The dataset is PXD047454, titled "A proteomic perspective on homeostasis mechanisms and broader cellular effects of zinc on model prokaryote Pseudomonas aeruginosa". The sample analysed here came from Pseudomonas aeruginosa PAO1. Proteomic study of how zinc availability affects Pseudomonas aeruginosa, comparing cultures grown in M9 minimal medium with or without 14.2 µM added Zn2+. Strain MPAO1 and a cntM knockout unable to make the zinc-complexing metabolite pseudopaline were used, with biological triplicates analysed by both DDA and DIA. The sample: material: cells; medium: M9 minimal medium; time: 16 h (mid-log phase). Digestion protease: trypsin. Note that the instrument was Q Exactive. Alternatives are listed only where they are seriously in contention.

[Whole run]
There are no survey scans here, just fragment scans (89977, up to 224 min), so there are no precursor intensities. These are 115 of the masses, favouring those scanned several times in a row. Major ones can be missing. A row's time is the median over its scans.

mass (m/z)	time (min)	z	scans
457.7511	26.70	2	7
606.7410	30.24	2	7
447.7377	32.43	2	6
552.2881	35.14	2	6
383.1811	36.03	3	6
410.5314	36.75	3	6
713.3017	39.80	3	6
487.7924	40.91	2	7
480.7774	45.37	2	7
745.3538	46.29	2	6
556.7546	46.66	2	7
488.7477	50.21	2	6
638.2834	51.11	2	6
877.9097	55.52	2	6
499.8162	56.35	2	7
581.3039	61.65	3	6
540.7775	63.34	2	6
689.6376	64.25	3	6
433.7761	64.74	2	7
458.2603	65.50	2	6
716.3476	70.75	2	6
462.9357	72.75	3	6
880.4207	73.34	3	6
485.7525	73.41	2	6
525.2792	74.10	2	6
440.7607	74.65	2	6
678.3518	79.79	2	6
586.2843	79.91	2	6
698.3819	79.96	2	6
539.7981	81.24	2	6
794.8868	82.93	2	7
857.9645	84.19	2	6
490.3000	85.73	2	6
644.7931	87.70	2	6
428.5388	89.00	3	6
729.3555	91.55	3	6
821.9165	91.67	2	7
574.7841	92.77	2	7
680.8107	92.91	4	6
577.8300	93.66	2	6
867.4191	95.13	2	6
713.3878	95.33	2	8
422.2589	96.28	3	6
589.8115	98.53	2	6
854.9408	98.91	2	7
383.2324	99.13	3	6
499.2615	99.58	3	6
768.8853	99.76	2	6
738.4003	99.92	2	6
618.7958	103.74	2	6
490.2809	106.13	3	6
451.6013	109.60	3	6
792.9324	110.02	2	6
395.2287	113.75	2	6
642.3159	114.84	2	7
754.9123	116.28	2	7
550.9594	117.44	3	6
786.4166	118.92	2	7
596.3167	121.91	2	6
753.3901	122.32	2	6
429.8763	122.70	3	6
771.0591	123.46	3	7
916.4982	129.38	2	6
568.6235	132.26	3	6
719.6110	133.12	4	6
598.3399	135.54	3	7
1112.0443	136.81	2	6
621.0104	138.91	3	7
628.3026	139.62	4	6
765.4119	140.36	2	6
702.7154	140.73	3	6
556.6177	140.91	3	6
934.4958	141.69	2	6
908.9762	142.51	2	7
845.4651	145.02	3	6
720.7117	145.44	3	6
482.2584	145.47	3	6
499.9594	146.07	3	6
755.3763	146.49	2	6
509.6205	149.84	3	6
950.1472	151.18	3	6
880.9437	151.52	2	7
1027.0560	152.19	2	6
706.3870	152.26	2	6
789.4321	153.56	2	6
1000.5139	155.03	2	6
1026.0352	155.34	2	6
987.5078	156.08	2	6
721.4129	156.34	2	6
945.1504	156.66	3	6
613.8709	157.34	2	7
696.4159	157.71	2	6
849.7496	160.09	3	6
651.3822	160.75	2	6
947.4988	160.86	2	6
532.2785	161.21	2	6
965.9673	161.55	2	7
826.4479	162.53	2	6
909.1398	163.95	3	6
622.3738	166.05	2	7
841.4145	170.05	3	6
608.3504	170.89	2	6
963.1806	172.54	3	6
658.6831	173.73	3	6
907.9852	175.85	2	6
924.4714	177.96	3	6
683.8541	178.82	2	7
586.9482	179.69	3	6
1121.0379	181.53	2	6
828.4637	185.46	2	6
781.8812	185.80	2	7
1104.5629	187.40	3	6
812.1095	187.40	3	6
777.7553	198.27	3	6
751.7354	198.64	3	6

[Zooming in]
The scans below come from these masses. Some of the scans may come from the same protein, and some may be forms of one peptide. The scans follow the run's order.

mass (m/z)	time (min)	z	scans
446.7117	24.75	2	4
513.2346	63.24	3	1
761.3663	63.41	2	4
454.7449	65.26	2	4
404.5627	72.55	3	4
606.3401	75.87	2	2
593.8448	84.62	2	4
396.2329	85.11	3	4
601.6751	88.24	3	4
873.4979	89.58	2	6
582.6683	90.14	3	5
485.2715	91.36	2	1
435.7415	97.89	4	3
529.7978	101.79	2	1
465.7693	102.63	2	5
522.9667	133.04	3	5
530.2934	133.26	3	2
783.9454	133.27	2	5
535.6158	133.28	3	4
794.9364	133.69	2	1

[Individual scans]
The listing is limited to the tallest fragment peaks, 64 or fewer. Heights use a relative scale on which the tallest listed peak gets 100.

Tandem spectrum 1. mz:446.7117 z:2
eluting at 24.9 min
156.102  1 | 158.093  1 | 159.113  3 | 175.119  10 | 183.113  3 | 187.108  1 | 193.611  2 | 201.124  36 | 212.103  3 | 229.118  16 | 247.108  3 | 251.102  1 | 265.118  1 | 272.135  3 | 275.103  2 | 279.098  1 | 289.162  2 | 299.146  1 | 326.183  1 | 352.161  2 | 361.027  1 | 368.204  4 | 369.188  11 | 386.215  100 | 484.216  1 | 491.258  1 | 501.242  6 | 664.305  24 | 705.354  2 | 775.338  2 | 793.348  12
Annotation:
y1+ 175.119
y2+ 289.162
y3+ 386.215
y4+ 501.242
y5+ 664.305
y6+ 793.348
b2+ 229.118
y1-NH3+ 158.093
y2-NH3+ 272.135
y3-H2O+ 368.204
y3-NH3+ 369.188
y4-NH3+ 484.216
y6-H2O+ 775.338
a2+ 201.124
internal PN 212.103
internal YD-CO 251.102
internal YD 279.098
Possible peptides:
* VEYDPNR | near certain, 99%
Source protein: Large ribosomal subunit protein uL2 (rplB, Q9HWD8)

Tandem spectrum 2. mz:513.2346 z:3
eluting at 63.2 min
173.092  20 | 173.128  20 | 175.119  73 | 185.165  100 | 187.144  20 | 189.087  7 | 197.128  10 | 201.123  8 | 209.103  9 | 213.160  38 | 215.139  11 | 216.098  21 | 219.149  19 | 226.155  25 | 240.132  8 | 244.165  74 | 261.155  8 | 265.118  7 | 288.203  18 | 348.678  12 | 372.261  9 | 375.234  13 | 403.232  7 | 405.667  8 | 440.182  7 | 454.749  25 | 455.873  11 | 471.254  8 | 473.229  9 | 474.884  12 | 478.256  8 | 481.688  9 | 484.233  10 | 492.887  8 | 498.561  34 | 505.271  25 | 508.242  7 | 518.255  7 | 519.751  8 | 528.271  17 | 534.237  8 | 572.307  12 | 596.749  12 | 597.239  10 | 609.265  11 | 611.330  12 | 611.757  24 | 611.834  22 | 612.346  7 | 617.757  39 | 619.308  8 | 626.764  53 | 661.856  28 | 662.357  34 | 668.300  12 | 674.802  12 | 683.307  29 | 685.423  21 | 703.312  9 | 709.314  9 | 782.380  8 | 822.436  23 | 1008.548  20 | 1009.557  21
Annotation:
y1+ 175.119
y2+ 288.203
y3+ 375.234
y11++ 626.764
y12++ 683.307
y12+++ 455.873
b2+ 173.092
y11-H2O++ 617.757
Possible peptides:
* ATLGEVSNSEHSLR plus a calcium ion in place of two protons (+37.947 Da), site not determined | toss-up, 40%
Source protein: Large ribosomal subunit protein uL2 (rplB, Q9HWD8), if the peptide is right

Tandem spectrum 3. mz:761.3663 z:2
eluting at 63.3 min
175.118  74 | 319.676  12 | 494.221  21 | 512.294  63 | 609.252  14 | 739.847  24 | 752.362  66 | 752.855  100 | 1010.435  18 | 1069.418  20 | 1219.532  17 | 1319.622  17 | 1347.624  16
Annotation:
y1+ 175.118
y4+ 512.294
b5+ 494.221
b10+ 1010.435
b13+ 1347.624
y11-NH3+ 1219.532
b12-NH3++ 609.252
a13+ 1319.622
parent-H2O++ 752.362
parent-NH3++ 752.855
Possible peptides:
* ATLGEVSNSEHSLR, carrying a sodium ion in place of a proton (+21.982 Da) at an undetermined site | long shot, 35%
Source protein: Large ribosomal subunit protein uL2 (rplB, Q9HWD8), if the peptide is right

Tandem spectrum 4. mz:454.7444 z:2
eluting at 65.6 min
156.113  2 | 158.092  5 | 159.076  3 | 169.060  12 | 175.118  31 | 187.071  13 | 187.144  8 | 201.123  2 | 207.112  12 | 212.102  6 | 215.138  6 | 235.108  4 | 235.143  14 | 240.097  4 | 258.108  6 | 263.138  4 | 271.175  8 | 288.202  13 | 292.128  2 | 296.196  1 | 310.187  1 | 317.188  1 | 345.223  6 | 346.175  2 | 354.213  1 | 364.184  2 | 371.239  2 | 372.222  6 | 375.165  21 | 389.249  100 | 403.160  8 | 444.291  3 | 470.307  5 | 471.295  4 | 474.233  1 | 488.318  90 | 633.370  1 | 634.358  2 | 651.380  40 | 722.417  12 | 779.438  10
Annotation:
y1+ 175.118
y2+ 288.202
y3+ 389.249
y4+ 488.318
y5+ 651.380
y6+ 722.417
y7+ 779.438
b2+ 187.071
b3+ 258.108
y1-NH3+ 158.092
y2-NH3+ 271.175
y3-H2O+ 371.239
y3-NH3+ 372.222
y4-H2O+ 470.307
y4-NH3+ 471.295
y5-H2O+ 633.370
y5-NH3+ 634.358
y5-H2O++ 317.188
b2-H2O+ 169.060
b3-H2O+ 240.097
b4-H2O+ 403.160
a2+ 159.076
internal TL-CO 187.144
internal VT 201.123
internal AY-CO 207.112
internal TL 215.138
internal AY 235.108
internal YV-CO 235.143
internal YV 263.138
internal GAY 292.128
internal YVT-H2O 346.175
internal YVT 364.184
Possible peptides:
* EGAYVTLR | near certain, 99%
Source protein: Large ribosomal subunit protein uL2 (rplB, Q9HWD8)

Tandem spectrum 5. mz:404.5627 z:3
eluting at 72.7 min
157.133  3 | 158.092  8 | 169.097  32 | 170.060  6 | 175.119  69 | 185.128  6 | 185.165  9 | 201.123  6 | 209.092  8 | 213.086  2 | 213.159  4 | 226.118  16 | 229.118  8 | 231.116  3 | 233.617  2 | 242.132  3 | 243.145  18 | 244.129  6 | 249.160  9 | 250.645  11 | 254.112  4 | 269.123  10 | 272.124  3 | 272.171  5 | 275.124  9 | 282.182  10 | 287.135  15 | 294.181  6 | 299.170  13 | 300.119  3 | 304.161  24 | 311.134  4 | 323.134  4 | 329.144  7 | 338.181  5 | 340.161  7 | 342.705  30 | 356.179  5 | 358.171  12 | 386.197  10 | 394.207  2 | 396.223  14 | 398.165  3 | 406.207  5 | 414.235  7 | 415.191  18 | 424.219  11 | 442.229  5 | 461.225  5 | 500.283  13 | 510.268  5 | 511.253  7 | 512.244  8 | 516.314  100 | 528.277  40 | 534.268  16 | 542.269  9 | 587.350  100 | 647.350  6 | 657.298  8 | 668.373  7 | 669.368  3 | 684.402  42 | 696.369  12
Annotation:
y1+ 175.119
y2+ 304.161
y4+ 516.314
y5+ 587.350
y5++ 294.181
y6+ 684.402
y6++ 342.705
b2+ 243.145
b3+ 358.171
b4+ 415.191
b5+ 528.277
b7+ 696.369
y1-NH3+ 158.092
y2-NH3+ 287.135
b2-NH3+ 226.118
b3-H2O+ 340.161
b4-NH3+ 398.165
b5-H2O+ 510.268
b5-NH3+ 511.253
b8-H2O++ 396.223
a5+ 500.283
a7+ 668.373
internal AI-CO 157.133
internal PA 169.097
internal AI 185.128
internal IV-CO 185.165
internal VE-CO 201.123
internal IV 213.159
internal VE 229.118
internal KD 244.129
internal IPA 282.182
internal KDGI 414.235
Possible peptides:
* NKDGIPAIVER | near certain, 99%
Source protein: Large ribosomal subunit protein uL2 (rplB, Q9HWD8)

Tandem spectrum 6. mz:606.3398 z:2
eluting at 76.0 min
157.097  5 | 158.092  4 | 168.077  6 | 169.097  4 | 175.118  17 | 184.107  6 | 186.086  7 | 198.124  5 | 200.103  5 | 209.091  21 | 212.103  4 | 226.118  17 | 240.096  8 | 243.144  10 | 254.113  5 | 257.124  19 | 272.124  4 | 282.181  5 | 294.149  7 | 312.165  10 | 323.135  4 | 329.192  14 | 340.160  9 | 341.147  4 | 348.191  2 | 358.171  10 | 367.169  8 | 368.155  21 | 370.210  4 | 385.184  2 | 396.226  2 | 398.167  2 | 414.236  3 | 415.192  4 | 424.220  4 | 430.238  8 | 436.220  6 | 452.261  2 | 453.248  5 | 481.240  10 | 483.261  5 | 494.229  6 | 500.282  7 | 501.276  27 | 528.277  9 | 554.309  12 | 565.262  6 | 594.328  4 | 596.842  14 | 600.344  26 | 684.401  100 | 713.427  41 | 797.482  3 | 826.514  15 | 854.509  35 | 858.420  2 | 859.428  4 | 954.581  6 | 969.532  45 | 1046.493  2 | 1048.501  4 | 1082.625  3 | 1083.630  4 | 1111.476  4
The same neutral mass as scan 5, in a different charge state, but 3 min later. The peaks in common include that scan's b2+, b3+, b4+, b5+, y1+ and y6+.
Annotation:
y1+ 175.118
y6+ 684.401
y7+ 797.482
y8+ 854.509
y9+ 969.532
b2+ 243.144
b3+ 358.171
b4+ 415.192
b5+ 528.277
y1-NH3+ 158.092
b2-NH3+ 226.118
b3-H2O+ 340.160
b3-NH3+ 341.147
b4-NH3+ 398.167
b8-H2O++ 396.226
a5+ 500.282
internal IPA 282.181
internal KDGI 414.236
Possible peptides:
* NKDGIPAIVER | near certain, 99%
Source protein: Large ribosomal subunit protein uL2 (rplB, Q9HWD8)

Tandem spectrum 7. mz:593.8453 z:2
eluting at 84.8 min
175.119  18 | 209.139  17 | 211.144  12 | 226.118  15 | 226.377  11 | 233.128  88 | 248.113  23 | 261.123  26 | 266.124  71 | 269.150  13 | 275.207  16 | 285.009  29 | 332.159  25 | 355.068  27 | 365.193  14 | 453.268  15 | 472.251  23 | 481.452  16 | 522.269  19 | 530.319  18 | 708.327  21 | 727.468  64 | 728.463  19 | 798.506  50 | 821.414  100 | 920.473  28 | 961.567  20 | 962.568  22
Annotation:
y2+ 275.207
y6+ 727.468
y7+ 798.506
y8+ 961.567
b3+ 226.118
internal APY 332.159
internal PLLE 453.268
y8+ M+1 962.568
Possible peptides:
* GAPYAPLLEKK | very likely, 90%
Source protein: Large ribosomal subunit protein uL2 (rplB, Q9HWD8)
Likely interfering peptide: GAHVLADFAER, 2+, precursor 593.30. Ions: y1+ 175.119, b3+ 266.124, b4+ 365.193, y4+ 522.269, y6+ 708.327, y7+ 821.414

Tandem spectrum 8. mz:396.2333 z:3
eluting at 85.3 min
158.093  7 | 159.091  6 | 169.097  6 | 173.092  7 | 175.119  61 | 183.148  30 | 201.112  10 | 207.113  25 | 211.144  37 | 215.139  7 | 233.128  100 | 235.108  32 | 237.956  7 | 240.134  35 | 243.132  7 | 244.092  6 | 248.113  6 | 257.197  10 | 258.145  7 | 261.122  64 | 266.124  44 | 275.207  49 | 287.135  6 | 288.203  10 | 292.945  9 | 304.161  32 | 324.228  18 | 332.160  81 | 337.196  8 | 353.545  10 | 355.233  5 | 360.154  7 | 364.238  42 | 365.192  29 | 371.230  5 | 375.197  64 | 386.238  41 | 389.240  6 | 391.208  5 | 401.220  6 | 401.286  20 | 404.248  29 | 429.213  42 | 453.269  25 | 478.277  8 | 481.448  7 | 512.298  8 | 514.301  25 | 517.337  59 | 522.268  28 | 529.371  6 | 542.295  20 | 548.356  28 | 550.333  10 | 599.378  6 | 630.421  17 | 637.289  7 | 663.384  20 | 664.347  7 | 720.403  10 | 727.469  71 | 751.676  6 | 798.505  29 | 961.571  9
The same neutral mass as scan 7, in a different charge state and at about the same time. The peaks in common include scan 7's y2+, y6+, y7+ and y8+.
Annotation:
y2+ 275.207
y3+ 404.248
y4+ 517.337
y5+ 630.421
y6+ 727.469
y6++ 364.238
y7+ 798.505
y8+ 961.571
y9+++ 353.545
y2-H2O+ 257.197
y3-H2O+ 386.238
y6-H2O++ 355.233
internal PLL 324.228
internal APY 332.160
internal LEK 371.230
internal PYAP 429.213
internal PLLE 453.269
internal PYAPL 542.295
Possible peptides:
* GAPYAPLLEKK | near certain, 99%
Source protein: Large ribosomal subunit protein uL2 (rplB, Q9HWD8)
Likely interfering peptide: GAHVLADFAER, 3+, precursor 395.87. Ions: y1+ 175.119, b3+ 266.124, y2+ 304.161, b4+ 365.192, y3+ 375.197, b5+ 478.277, y4+ 522.268, y5+ 637.289

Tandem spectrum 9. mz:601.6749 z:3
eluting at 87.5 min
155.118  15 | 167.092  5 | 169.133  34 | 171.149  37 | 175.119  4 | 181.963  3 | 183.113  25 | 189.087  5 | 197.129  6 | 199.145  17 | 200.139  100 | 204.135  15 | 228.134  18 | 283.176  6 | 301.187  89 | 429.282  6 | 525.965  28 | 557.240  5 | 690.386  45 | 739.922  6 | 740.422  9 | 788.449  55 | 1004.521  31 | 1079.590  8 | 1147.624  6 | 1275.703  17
Annotation:
y2+ 204.135
y3+ 301.187
y4+ 429.282
y13++ 690.386
y14++ 739.922
y15++ 788.449
y15+++ 525.965
b2+ 228.134
y3-H2O+ 283.176
a2+ 200.139
internal PV-CO 169.133
internal ST 189.087
internal PV 197.129
y14++ M+1 740.422
Possible peptides:
* NIPVGSTVH(+57.02)GIELKPGK | long shot, 30%
Source protein: Large ribosomal subunit protein uL2 (rplB, Q9HWD8), if the peptide is right

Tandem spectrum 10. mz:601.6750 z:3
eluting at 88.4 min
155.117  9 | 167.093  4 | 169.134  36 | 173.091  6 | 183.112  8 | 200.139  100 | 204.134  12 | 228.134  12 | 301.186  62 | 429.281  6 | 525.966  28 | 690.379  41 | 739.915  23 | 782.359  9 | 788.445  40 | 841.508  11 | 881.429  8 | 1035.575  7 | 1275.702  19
Annotation:
y2+ 204.134
y3+ 301.186
y4+ 429.281
y8+ 841.508
y13++ 690.379
y14++ 739.915
y15++ 788.445
y15+++ 525.966
b2+ 228.134
a2+ 200.139
Possible peptides:
* NIPVGSTVH(+57.02)GIELKPGK | likely, 70%
Source protein: Large ribosomal subunit protein uL2 (rplB, Q9HWD8), if the peptide is right

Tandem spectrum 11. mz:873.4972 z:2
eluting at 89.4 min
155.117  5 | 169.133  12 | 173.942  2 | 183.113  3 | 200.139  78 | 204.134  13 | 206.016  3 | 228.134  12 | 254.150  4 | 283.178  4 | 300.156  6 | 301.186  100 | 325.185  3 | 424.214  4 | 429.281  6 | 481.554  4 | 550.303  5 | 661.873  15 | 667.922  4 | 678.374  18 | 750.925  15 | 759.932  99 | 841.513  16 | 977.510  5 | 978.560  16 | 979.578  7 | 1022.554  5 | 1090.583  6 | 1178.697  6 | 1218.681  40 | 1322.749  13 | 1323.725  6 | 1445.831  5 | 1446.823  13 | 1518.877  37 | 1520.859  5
Annotation:
y2+ 204.134
y3+ 301.186
y4+ 429.281
y8+ 841.513
y9+ 978.560
y11+ 1178.697
y13+ 1322.749
y13++ 661.873
y15+ 1518.877
y15++ 759.932
b2+ 228.134
b3+ 325.185
b14+ 1445.831
y3-H2O+ 283.178
y15-H2O++ 750.925
b6-H2O+ 550.303
a2+ 200.139
internal PVG 254.150
internal GIE 300.156
Possible peptides:
* NIPVGSTVHGIELKPGK | near certain, 99%
Source protein: Large ribosomal subunit protein uL2 (rplB, Q9HWD8)

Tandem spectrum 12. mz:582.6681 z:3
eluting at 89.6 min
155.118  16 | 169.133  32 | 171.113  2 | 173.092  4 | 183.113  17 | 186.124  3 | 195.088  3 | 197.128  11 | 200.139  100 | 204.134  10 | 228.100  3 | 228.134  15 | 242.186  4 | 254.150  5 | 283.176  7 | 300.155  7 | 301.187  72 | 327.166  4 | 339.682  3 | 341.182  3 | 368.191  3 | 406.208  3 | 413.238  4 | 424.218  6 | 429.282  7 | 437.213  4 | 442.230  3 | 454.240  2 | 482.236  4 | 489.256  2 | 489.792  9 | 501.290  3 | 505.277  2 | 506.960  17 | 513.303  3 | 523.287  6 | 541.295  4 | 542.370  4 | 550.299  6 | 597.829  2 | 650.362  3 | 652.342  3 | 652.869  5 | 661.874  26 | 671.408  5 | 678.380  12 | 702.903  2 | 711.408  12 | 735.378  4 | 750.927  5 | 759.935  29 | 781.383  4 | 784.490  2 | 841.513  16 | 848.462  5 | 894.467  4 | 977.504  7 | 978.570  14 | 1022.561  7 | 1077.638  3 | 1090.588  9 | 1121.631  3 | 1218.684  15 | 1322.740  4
Same neutral mass as scan 11, in a different charge state and at about the same time. The peaks in common include that scan's y2+, y3+, y4+, y8+, y9+, y13+, y13++ and y15++.
Annotation:
y2+ 204.134
y3+ 301.187
y4+ 429.282
y5+ 542.370
y6+ 671.408
y7+ 784.490
y8+ 841.513
y9+ 978.570
y9++ 489.792
y10+ 1077.638
y13+ 1322.740
y13++ 661.874
y14++ 711.408
y15++ 759.935
y15+++ 506.960
b2+ 228.134
y2-H2O+ 186.124
y3-H2O+ 283.176
y13-H2O++ 652.869
y15-H2O++ 750.927
b6-H2O+ 550.299
b13-H2O++ 650.362
a2+ 200.139
internal PV-CO 169.133
internal GI 171.113
internal HG 195.088
internal PV 197.128
internal LK 242.186
internal PVG 254.150
internal GIE 300.155
internal PVGS 341.182
internal GIEL 413.238
internal HGIE 437.213
internal PVGST 442.230
internal PVGSTV 541.295
Possible peptides:
* NIPVGSTVHGIELKPGK | near certain, 99%
Source protein: Large ribosomal subunit protein uL2 (rplB, Q9HWD8)

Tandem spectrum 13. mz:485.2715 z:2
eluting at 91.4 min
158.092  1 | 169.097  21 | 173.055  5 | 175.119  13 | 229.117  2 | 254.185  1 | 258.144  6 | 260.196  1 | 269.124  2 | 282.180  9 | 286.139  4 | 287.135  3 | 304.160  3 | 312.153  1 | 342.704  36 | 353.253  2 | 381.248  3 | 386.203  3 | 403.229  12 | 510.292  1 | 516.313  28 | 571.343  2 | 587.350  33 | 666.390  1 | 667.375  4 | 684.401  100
Relative to scan 6, the neutral mass is about 242.14 Da lighter. The peaks in common include scan 6's y1+ and y6+. Moved by the same mass: scan 6's b4+ to 173.055 (b2+ here), b5+ to 286.139 (b3+ here).
Annotation:
y1+ 175.119
y2+ 304.160
y3+ 403.229
y4+ 516.313
y5+ 587.350
y6+ 684.401
y6++ 342.704
b2+ 173.055
b3+ 286.139
y1-NH3+ 158.092
y2-NH3+ 287.135
y3-NH3+ 386.203
y6-NH3+ 667.375
a3+ 258.144
internal PA 169.097
internal VE 229.117
internal IPA 282.180
internal PAIV 381.248
internal PAIVE 510.292
Possible peptides:
* DGIPAIVER | near certain, 99%
Source protein: Large ribosomal subunit protein uL2 (rplB, Q9HWD8)

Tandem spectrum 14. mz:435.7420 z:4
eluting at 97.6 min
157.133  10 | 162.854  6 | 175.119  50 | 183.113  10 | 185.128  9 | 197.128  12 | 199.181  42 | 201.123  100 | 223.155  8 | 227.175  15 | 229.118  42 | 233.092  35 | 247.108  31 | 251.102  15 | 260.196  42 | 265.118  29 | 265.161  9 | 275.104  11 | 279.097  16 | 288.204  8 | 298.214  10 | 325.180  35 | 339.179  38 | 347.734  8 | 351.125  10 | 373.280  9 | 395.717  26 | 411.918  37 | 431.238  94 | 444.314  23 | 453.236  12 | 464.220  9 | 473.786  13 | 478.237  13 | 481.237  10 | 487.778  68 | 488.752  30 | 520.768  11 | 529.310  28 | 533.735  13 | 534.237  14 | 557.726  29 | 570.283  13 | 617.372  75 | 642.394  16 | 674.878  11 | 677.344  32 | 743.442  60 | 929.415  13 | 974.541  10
Annotation:
y2+ 260.196
y3+ 373.280
y4+ 444.314
y6++ 347.734
y11++ 617.372
y11+++ 411.918
b2+ 229.118
a2+ 201.123
parent-H2O++++ 431.238
internal IAL 298.214
internal PNRTAH 677.344
Possible peptides:
* VEYDPNRTAHIALLK | near certain, 99%
Source protein: Large ribosomal subunit protein uL2 (rplB, Q9HWD8)

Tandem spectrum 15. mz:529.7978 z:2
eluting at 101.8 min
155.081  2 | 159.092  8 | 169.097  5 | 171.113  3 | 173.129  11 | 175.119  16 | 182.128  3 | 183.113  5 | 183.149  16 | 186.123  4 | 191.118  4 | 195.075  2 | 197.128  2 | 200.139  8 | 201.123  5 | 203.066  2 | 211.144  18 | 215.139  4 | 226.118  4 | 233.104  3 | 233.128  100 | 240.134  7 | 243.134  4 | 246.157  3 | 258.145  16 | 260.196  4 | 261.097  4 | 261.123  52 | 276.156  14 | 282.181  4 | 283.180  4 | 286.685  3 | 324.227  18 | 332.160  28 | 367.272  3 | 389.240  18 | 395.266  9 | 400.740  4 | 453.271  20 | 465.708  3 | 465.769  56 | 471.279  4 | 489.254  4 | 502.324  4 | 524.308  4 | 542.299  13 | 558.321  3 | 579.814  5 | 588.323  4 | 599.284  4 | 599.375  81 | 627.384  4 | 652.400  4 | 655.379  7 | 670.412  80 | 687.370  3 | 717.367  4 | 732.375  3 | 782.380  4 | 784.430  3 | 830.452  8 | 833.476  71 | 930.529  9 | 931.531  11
Compared with scan 7, this peptide measures about 128.09 Da lighter. The peaks in common include scan 7's b3+. Shifted by that mass: scan 7's y6+ to 599.375 (y5+ here), y7+ to 670.412 (y6+ here), y8+ to 833.476 (y7+ here).
Annotation:
y2+ 276.156
y3+ 389.240
y4+ 502.324
y5+ 599.375
y6+ 670.412
y7+ 833.476
y8+ 930.529
y8++ 465.769
b3+ 226.118
y2-H2O+ 258.145
y6-H2O+ 652.400
internal AP 169.097
internal PL-CO 183.149
internal PL 211.144
internal LE-CO 215.139
internal PY-CO 233.128
internal LE 243.134
internal PY 261.123
internal APL 282.181
internal PLL 324.227
internal APY 332.160
internal APLL 395.266
internal PLLE 453.271
internal PYAPL 542.299
internal PYAPLL 655.379
Possible peptides:
* GAPYAPLLEK | near certain, 99%
Source protein: Large ribosomal subunit protein uL2 (rplB, Q9HWD8)

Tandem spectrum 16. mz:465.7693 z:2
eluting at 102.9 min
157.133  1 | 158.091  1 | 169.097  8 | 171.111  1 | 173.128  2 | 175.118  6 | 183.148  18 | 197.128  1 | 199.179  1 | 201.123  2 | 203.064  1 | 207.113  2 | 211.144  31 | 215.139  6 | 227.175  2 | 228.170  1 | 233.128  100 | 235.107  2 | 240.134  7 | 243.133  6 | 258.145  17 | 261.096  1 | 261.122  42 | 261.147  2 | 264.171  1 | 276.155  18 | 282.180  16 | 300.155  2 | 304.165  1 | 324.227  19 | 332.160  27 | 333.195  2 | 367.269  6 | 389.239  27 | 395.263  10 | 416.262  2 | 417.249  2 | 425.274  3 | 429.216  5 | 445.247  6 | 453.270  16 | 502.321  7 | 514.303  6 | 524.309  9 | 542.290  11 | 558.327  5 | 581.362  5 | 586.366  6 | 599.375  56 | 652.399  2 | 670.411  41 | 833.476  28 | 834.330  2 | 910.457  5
Against scan 15, this peptide measures about 128.06 Da lighter. Recurring here: that scan's y2+, y3+, y4+, y5+, y6+ and y7+.
Annotation:
y2+ 276.155
y3+ 389.239
y4+ 502.321
y5+ 599.375
y6+ 670.411
y7+ 833.476
b2+ 261.122
b3+ 332.160
b4+ 429.216
b5+ 542.290
y2-H2O+ 258.145
y5-H2O+ 581.362
y6-H2O+ 652.399
a2+ 233.128
a3+ 304.165
a5+ 514.303
internal AP 169.097
internal PL-CO 183.148
internal LL-CO 199.179
internal YA-CO 207.113
internal PL 211.144
internal LE-CO 215.139
internal LL 227.175
internal YA 235.107
internal LE 243.133
internal APL 282.180
internal PLL 324.227
internal APLL 395.263
internal YAPL 445.247
internal PLLE 453.270
Possible peptides:
* PYAPLLEK | near certain, 99%
Source protein: Large ribosomal subunit protein uL2 (rplB, Q9HWD8)

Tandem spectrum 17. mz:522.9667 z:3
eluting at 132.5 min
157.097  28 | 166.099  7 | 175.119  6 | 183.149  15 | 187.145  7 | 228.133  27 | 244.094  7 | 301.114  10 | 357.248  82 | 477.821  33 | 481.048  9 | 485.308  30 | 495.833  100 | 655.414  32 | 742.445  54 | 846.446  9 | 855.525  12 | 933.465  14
Annotation:
y3+ 357.248
y5+ 485.308
y7+ 655.414
y8+ 742.445
y9+ 855.525
b2+ 157.097
b3+ 228.133
internal DQ 244.094
internal GDQ 301.114
Possible peptides:
* GVAAGDQLISGIGAPIK | very likely, 90%
Source protein: Large ribosomal subunit protein uL2 (rplB, Q9HWD8)

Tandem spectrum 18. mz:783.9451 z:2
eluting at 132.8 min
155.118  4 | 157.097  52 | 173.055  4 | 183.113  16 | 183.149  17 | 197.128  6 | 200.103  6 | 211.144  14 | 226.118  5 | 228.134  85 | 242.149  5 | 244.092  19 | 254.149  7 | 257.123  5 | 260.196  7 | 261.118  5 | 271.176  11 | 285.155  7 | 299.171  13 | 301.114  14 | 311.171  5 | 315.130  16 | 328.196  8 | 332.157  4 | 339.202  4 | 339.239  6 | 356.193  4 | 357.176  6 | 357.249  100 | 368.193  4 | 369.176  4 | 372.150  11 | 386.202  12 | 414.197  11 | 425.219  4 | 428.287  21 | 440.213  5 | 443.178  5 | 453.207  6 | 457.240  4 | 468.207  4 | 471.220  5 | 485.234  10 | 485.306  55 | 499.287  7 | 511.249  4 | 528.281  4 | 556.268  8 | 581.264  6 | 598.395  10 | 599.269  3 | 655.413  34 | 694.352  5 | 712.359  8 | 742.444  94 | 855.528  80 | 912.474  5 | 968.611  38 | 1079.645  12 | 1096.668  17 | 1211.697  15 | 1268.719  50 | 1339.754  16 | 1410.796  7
Same neutral mass as scan 17, at another charge and at about the same time. Recurring here: scan 17's b2+, b3+, y3+, y5+, y7+, y8+ and y9+.
Annotation:
y2+ 260.196
y3+ 357.249
y4+ 428.287
y5+ 485.306
y6+ 598.395
y7+ 655.413
y8+ 742.444
y9+ 855.528
y10+ 968.611
y11+ 1096.668
y12+ 1211.697
y13+ 1268.719
y14+ 1339.754
y15+ 1410.796
b2+ 157.097
b3+ 228.134
b4+ 299.171
b5+ 356.193
b6+ 471.220
b8+ 712.359
b10+ 912.474
y3-H2O+ 339.239
y11-NH3+ 1079.645
b6-H2O+ 453.207
b7-H2O+ 581.264
b8-H2O+ 694.352
a4+ 271.176
a5+ 328.196
internal GD 173.055
internal PI-CO 183.149
internal AAG 200.103
internal PI 211.144
internal GAP 226.118
internal QL 242.149
internal DQ 244.092
internal GDQ 301.114
internal AAGD 315.130
internal IGAP 339.202
internal DQL 357.176
internal AGDQ 372.150
internal GDQL 414.197
Possible peptides:
* GVAAGDQLISGIGAPIK | near certain, 99%
Source protein: Large ribosomal subunit protein uL2 (rplB, Q9HWD8)

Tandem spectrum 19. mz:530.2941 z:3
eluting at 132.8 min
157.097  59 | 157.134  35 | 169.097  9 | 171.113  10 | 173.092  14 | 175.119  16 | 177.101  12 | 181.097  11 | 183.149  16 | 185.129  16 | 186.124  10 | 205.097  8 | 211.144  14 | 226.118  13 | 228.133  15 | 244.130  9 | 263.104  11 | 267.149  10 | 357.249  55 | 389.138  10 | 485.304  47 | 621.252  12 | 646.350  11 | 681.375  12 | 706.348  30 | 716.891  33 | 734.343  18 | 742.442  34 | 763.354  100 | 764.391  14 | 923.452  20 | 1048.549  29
Annotation:
y3+ 357.249
y5+ 485.304
y8+ 742.442
y14++ 681.375
y15++ 716.891
b2+ 157.097
b3+ 228.133
b7+ 621.252
b8+ 734.343
a8+ 706.348
internal AP 169.097
internal VA 171.113
internal PI-CO 183.149
internal PI 211.144
internal GAP 226.118
Possible peptides:
* GVAAGDQLISGIGAPIK and a sodium ion in place of a proton (+21.982 Da), position not fixed by the fragments | toss-up, 40%
Source protein: Large ribosomal subunit protein uL2 (rplB, Q9HWD8), if the peptide is right

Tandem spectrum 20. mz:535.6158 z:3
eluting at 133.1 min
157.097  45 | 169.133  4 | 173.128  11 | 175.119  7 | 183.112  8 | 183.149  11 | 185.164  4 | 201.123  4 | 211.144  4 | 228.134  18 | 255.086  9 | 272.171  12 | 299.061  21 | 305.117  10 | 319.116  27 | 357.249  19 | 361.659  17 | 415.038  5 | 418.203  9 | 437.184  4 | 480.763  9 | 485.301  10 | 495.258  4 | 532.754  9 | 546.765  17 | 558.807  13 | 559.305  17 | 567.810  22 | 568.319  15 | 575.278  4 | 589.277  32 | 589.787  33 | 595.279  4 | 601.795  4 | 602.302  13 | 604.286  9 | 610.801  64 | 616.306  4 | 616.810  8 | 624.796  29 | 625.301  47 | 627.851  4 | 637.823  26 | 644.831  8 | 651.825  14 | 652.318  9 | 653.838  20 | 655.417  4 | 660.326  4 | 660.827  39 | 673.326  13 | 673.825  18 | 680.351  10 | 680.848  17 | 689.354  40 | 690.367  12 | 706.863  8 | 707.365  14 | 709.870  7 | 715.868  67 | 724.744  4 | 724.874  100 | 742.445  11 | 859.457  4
Annotation:
y3+ 357.249
y7+ 655.417
y8+ 742.445
y13++ 653.838
y14++ 689.354
y15++ 724.874
b2+ 157.097
b3+ 228.134
y12-NH3++ 616.810
y13-H2O++ 644.831
y14-H2O++ 680.351
y14-NH3++ 680.848
y15-H2O++ 715.868
Possible peptides:
* GVAAGDQLISGIGAPIK + a calcium ion in place of two protons (+37.947 Da) (site open) | long shot, 25%
Source protein: Large ribosomal subunit protein uL2 (rplB, Q9HWD8), if the peptide is right

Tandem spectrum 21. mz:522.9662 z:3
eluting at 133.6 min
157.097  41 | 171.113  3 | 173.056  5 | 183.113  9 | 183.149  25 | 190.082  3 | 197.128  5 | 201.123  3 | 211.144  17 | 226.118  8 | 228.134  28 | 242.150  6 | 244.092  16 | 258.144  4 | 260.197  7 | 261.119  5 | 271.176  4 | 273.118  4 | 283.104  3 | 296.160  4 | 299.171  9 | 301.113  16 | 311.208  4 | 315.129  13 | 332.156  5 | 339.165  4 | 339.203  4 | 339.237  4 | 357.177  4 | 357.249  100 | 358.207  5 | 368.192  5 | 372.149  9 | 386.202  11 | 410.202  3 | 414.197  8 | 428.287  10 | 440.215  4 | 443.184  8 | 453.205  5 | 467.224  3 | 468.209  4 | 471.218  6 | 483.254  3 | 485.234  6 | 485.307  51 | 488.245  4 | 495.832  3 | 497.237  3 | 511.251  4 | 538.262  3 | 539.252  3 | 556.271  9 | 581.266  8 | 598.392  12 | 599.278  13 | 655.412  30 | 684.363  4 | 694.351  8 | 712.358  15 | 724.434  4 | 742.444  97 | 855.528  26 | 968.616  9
Same neutral mass as scan 18, at another charge. The peaks in common include that scan's y3+, y4+, y5+, y6+, y7+, y8+, y9+ and y10+.
Annotation:
y2+ 260.197
y3+ 357.249
y4+ 428.287
y5+ 485.307
y6+ 598.392
y7+ 655.412
y8+ 742.444
y9+ 855.528
y10+ 968.616
b2+ 157.097
b3+ 228.134
b4+ 299.171
b6+ 471.218
b7+ 599.278
b8+ 712.358
y3-H2O+ 339.237
y8-H2O+ 724.434
b6-H2O+ 453.205
b7-H2O+ 581.266
b8-H2O+ 694.351
a4+ 271.176
a8+ 684.363
internal VA 171.113
internal GD 173.056
internal IS-H2O 183.113
internal PI-CO 183.149
internal IS 201.123
internal PI 211.144
internal GAP 226.118
internal QL 242.150
internal DQ 244.092
internal ISG 258.144
internal GDQ 301.113
internal AAGD 315.129
internal IGAP 339.203
internal DQL 357.177
internal AGDQ 372.149
internal GDQL 414.197
Possible peptides:
* GVAAGDQLISGIGAPIK | near certain, 99%
Source protein: Large ribosomal subunit protein uL2 (rplB, Q9HWD8)

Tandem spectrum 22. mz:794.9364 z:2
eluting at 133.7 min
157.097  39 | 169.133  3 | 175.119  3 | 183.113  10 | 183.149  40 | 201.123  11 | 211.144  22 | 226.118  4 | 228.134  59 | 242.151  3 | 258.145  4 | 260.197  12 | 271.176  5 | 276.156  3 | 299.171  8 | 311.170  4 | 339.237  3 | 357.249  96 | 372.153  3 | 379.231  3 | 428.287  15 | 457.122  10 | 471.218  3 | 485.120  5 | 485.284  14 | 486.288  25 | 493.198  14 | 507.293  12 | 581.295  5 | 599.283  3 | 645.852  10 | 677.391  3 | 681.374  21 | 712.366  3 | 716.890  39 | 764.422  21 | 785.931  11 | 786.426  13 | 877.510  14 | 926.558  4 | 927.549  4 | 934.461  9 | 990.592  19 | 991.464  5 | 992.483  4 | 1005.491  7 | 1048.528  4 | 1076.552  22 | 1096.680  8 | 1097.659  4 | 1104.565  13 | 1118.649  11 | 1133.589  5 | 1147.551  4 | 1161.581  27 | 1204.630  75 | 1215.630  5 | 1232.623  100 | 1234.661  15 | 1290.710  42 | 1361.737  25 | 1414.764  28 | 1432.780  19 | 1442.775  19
Annotation: none
Possible peptides: unassigned

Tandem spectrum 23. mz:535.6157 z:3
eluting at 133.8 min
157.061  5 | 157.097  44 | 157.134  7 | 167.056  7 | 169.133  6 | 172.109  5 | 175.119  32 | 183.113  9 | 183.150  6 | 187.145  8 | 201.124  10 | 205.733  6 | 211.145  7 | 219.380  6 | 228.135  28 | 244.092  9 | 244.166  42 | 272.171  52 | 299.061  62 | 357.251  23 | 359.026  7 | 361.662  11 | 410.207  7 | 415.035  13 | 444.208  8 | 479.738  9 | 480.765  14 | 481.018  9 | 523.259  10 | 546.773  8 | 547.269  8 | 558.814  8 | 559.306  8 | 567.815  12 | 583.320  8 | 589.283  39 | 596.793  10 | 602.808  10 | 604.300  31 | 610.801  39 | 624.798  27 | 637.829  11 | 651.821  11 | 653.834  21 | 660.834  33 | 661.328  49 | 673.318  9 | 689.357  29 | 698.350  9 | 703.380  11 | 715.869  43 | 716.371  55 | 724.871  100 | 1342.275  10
Annotation: none
Possible peptides: unknown

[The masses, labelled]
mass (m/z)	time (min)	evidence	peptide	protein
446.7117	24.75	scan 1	VEYDPNR	rplB
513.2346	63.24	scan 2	ATLGEVSNSEHSLR with a calcium ion in place of two protons (+37.947 Da); the site is not settled (only a guess)	rplB, if the peptide is right
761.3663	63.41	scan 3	ATLGEVSNSEHSLR and a sodium ion in place of a proton (+21.982 Da), position not fixed by the fragments (only a guess)	rplB, if the peptide is right
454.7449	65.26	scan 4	EGAYVTLR	rplB
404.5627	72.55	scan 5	NKDGIPAIVER	rplB
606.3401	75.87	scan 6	NKDGIPAIVER	rplB
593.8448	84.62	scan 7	GAPYAPLLEKK	rplB
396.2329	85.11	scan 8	GAPYAPLLEKK	rplB
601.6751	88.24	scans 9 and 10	NIPVGSTVH(+57.02)GIELKPGK (uncertain)	rplB, if the peptide is right
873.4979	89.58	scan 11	NIPVGSTVHGIELKPGK	rplB
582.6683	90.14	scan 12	NIPVGSTVHGIELKPGK	rplB
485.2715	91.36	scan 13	DGIPAIVER	rplB
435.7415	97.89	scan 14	VEYDPNRTAHIALLK	rplB
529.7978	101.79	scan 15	GAPYAPLLEK	rplB
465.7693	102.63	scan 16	PYAPLLEK	rplB
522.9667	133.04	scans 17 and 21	GVAAGDQLISGIGAPIK	rplB
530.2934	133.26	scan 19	GVAAGDQLISGIGAPIK + a sodium ion in place of a proton (+21.982 Da) (site open) (only a guess)	rplB, if the peptide is right
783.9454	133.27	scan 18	GVAAGDQLISGIGAPIK	rplB
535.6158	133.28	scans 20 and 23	GVAAGDQLISGIGAPIK with a calcium ion in place of two protons (+37.947 Da); the site is not settled (only a guess)	rplB, if the peptide is right
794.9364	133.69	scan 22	not assigned	-

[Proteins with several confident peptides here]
- Scans 1, 4, 5, 6, 7, 8, 11, 12, 13, 14, 15, 16, 17, 18 and 21: 10 peptides of Large ribosomal subunit protein uL2 (rplB, Q9HWD8). These scans cover residues 27-37, 70-95, 109-125, 134-150 and 168-175 of its 273 residues. Scans 2, 3, 9, 10, 19 and 20 may belong here too.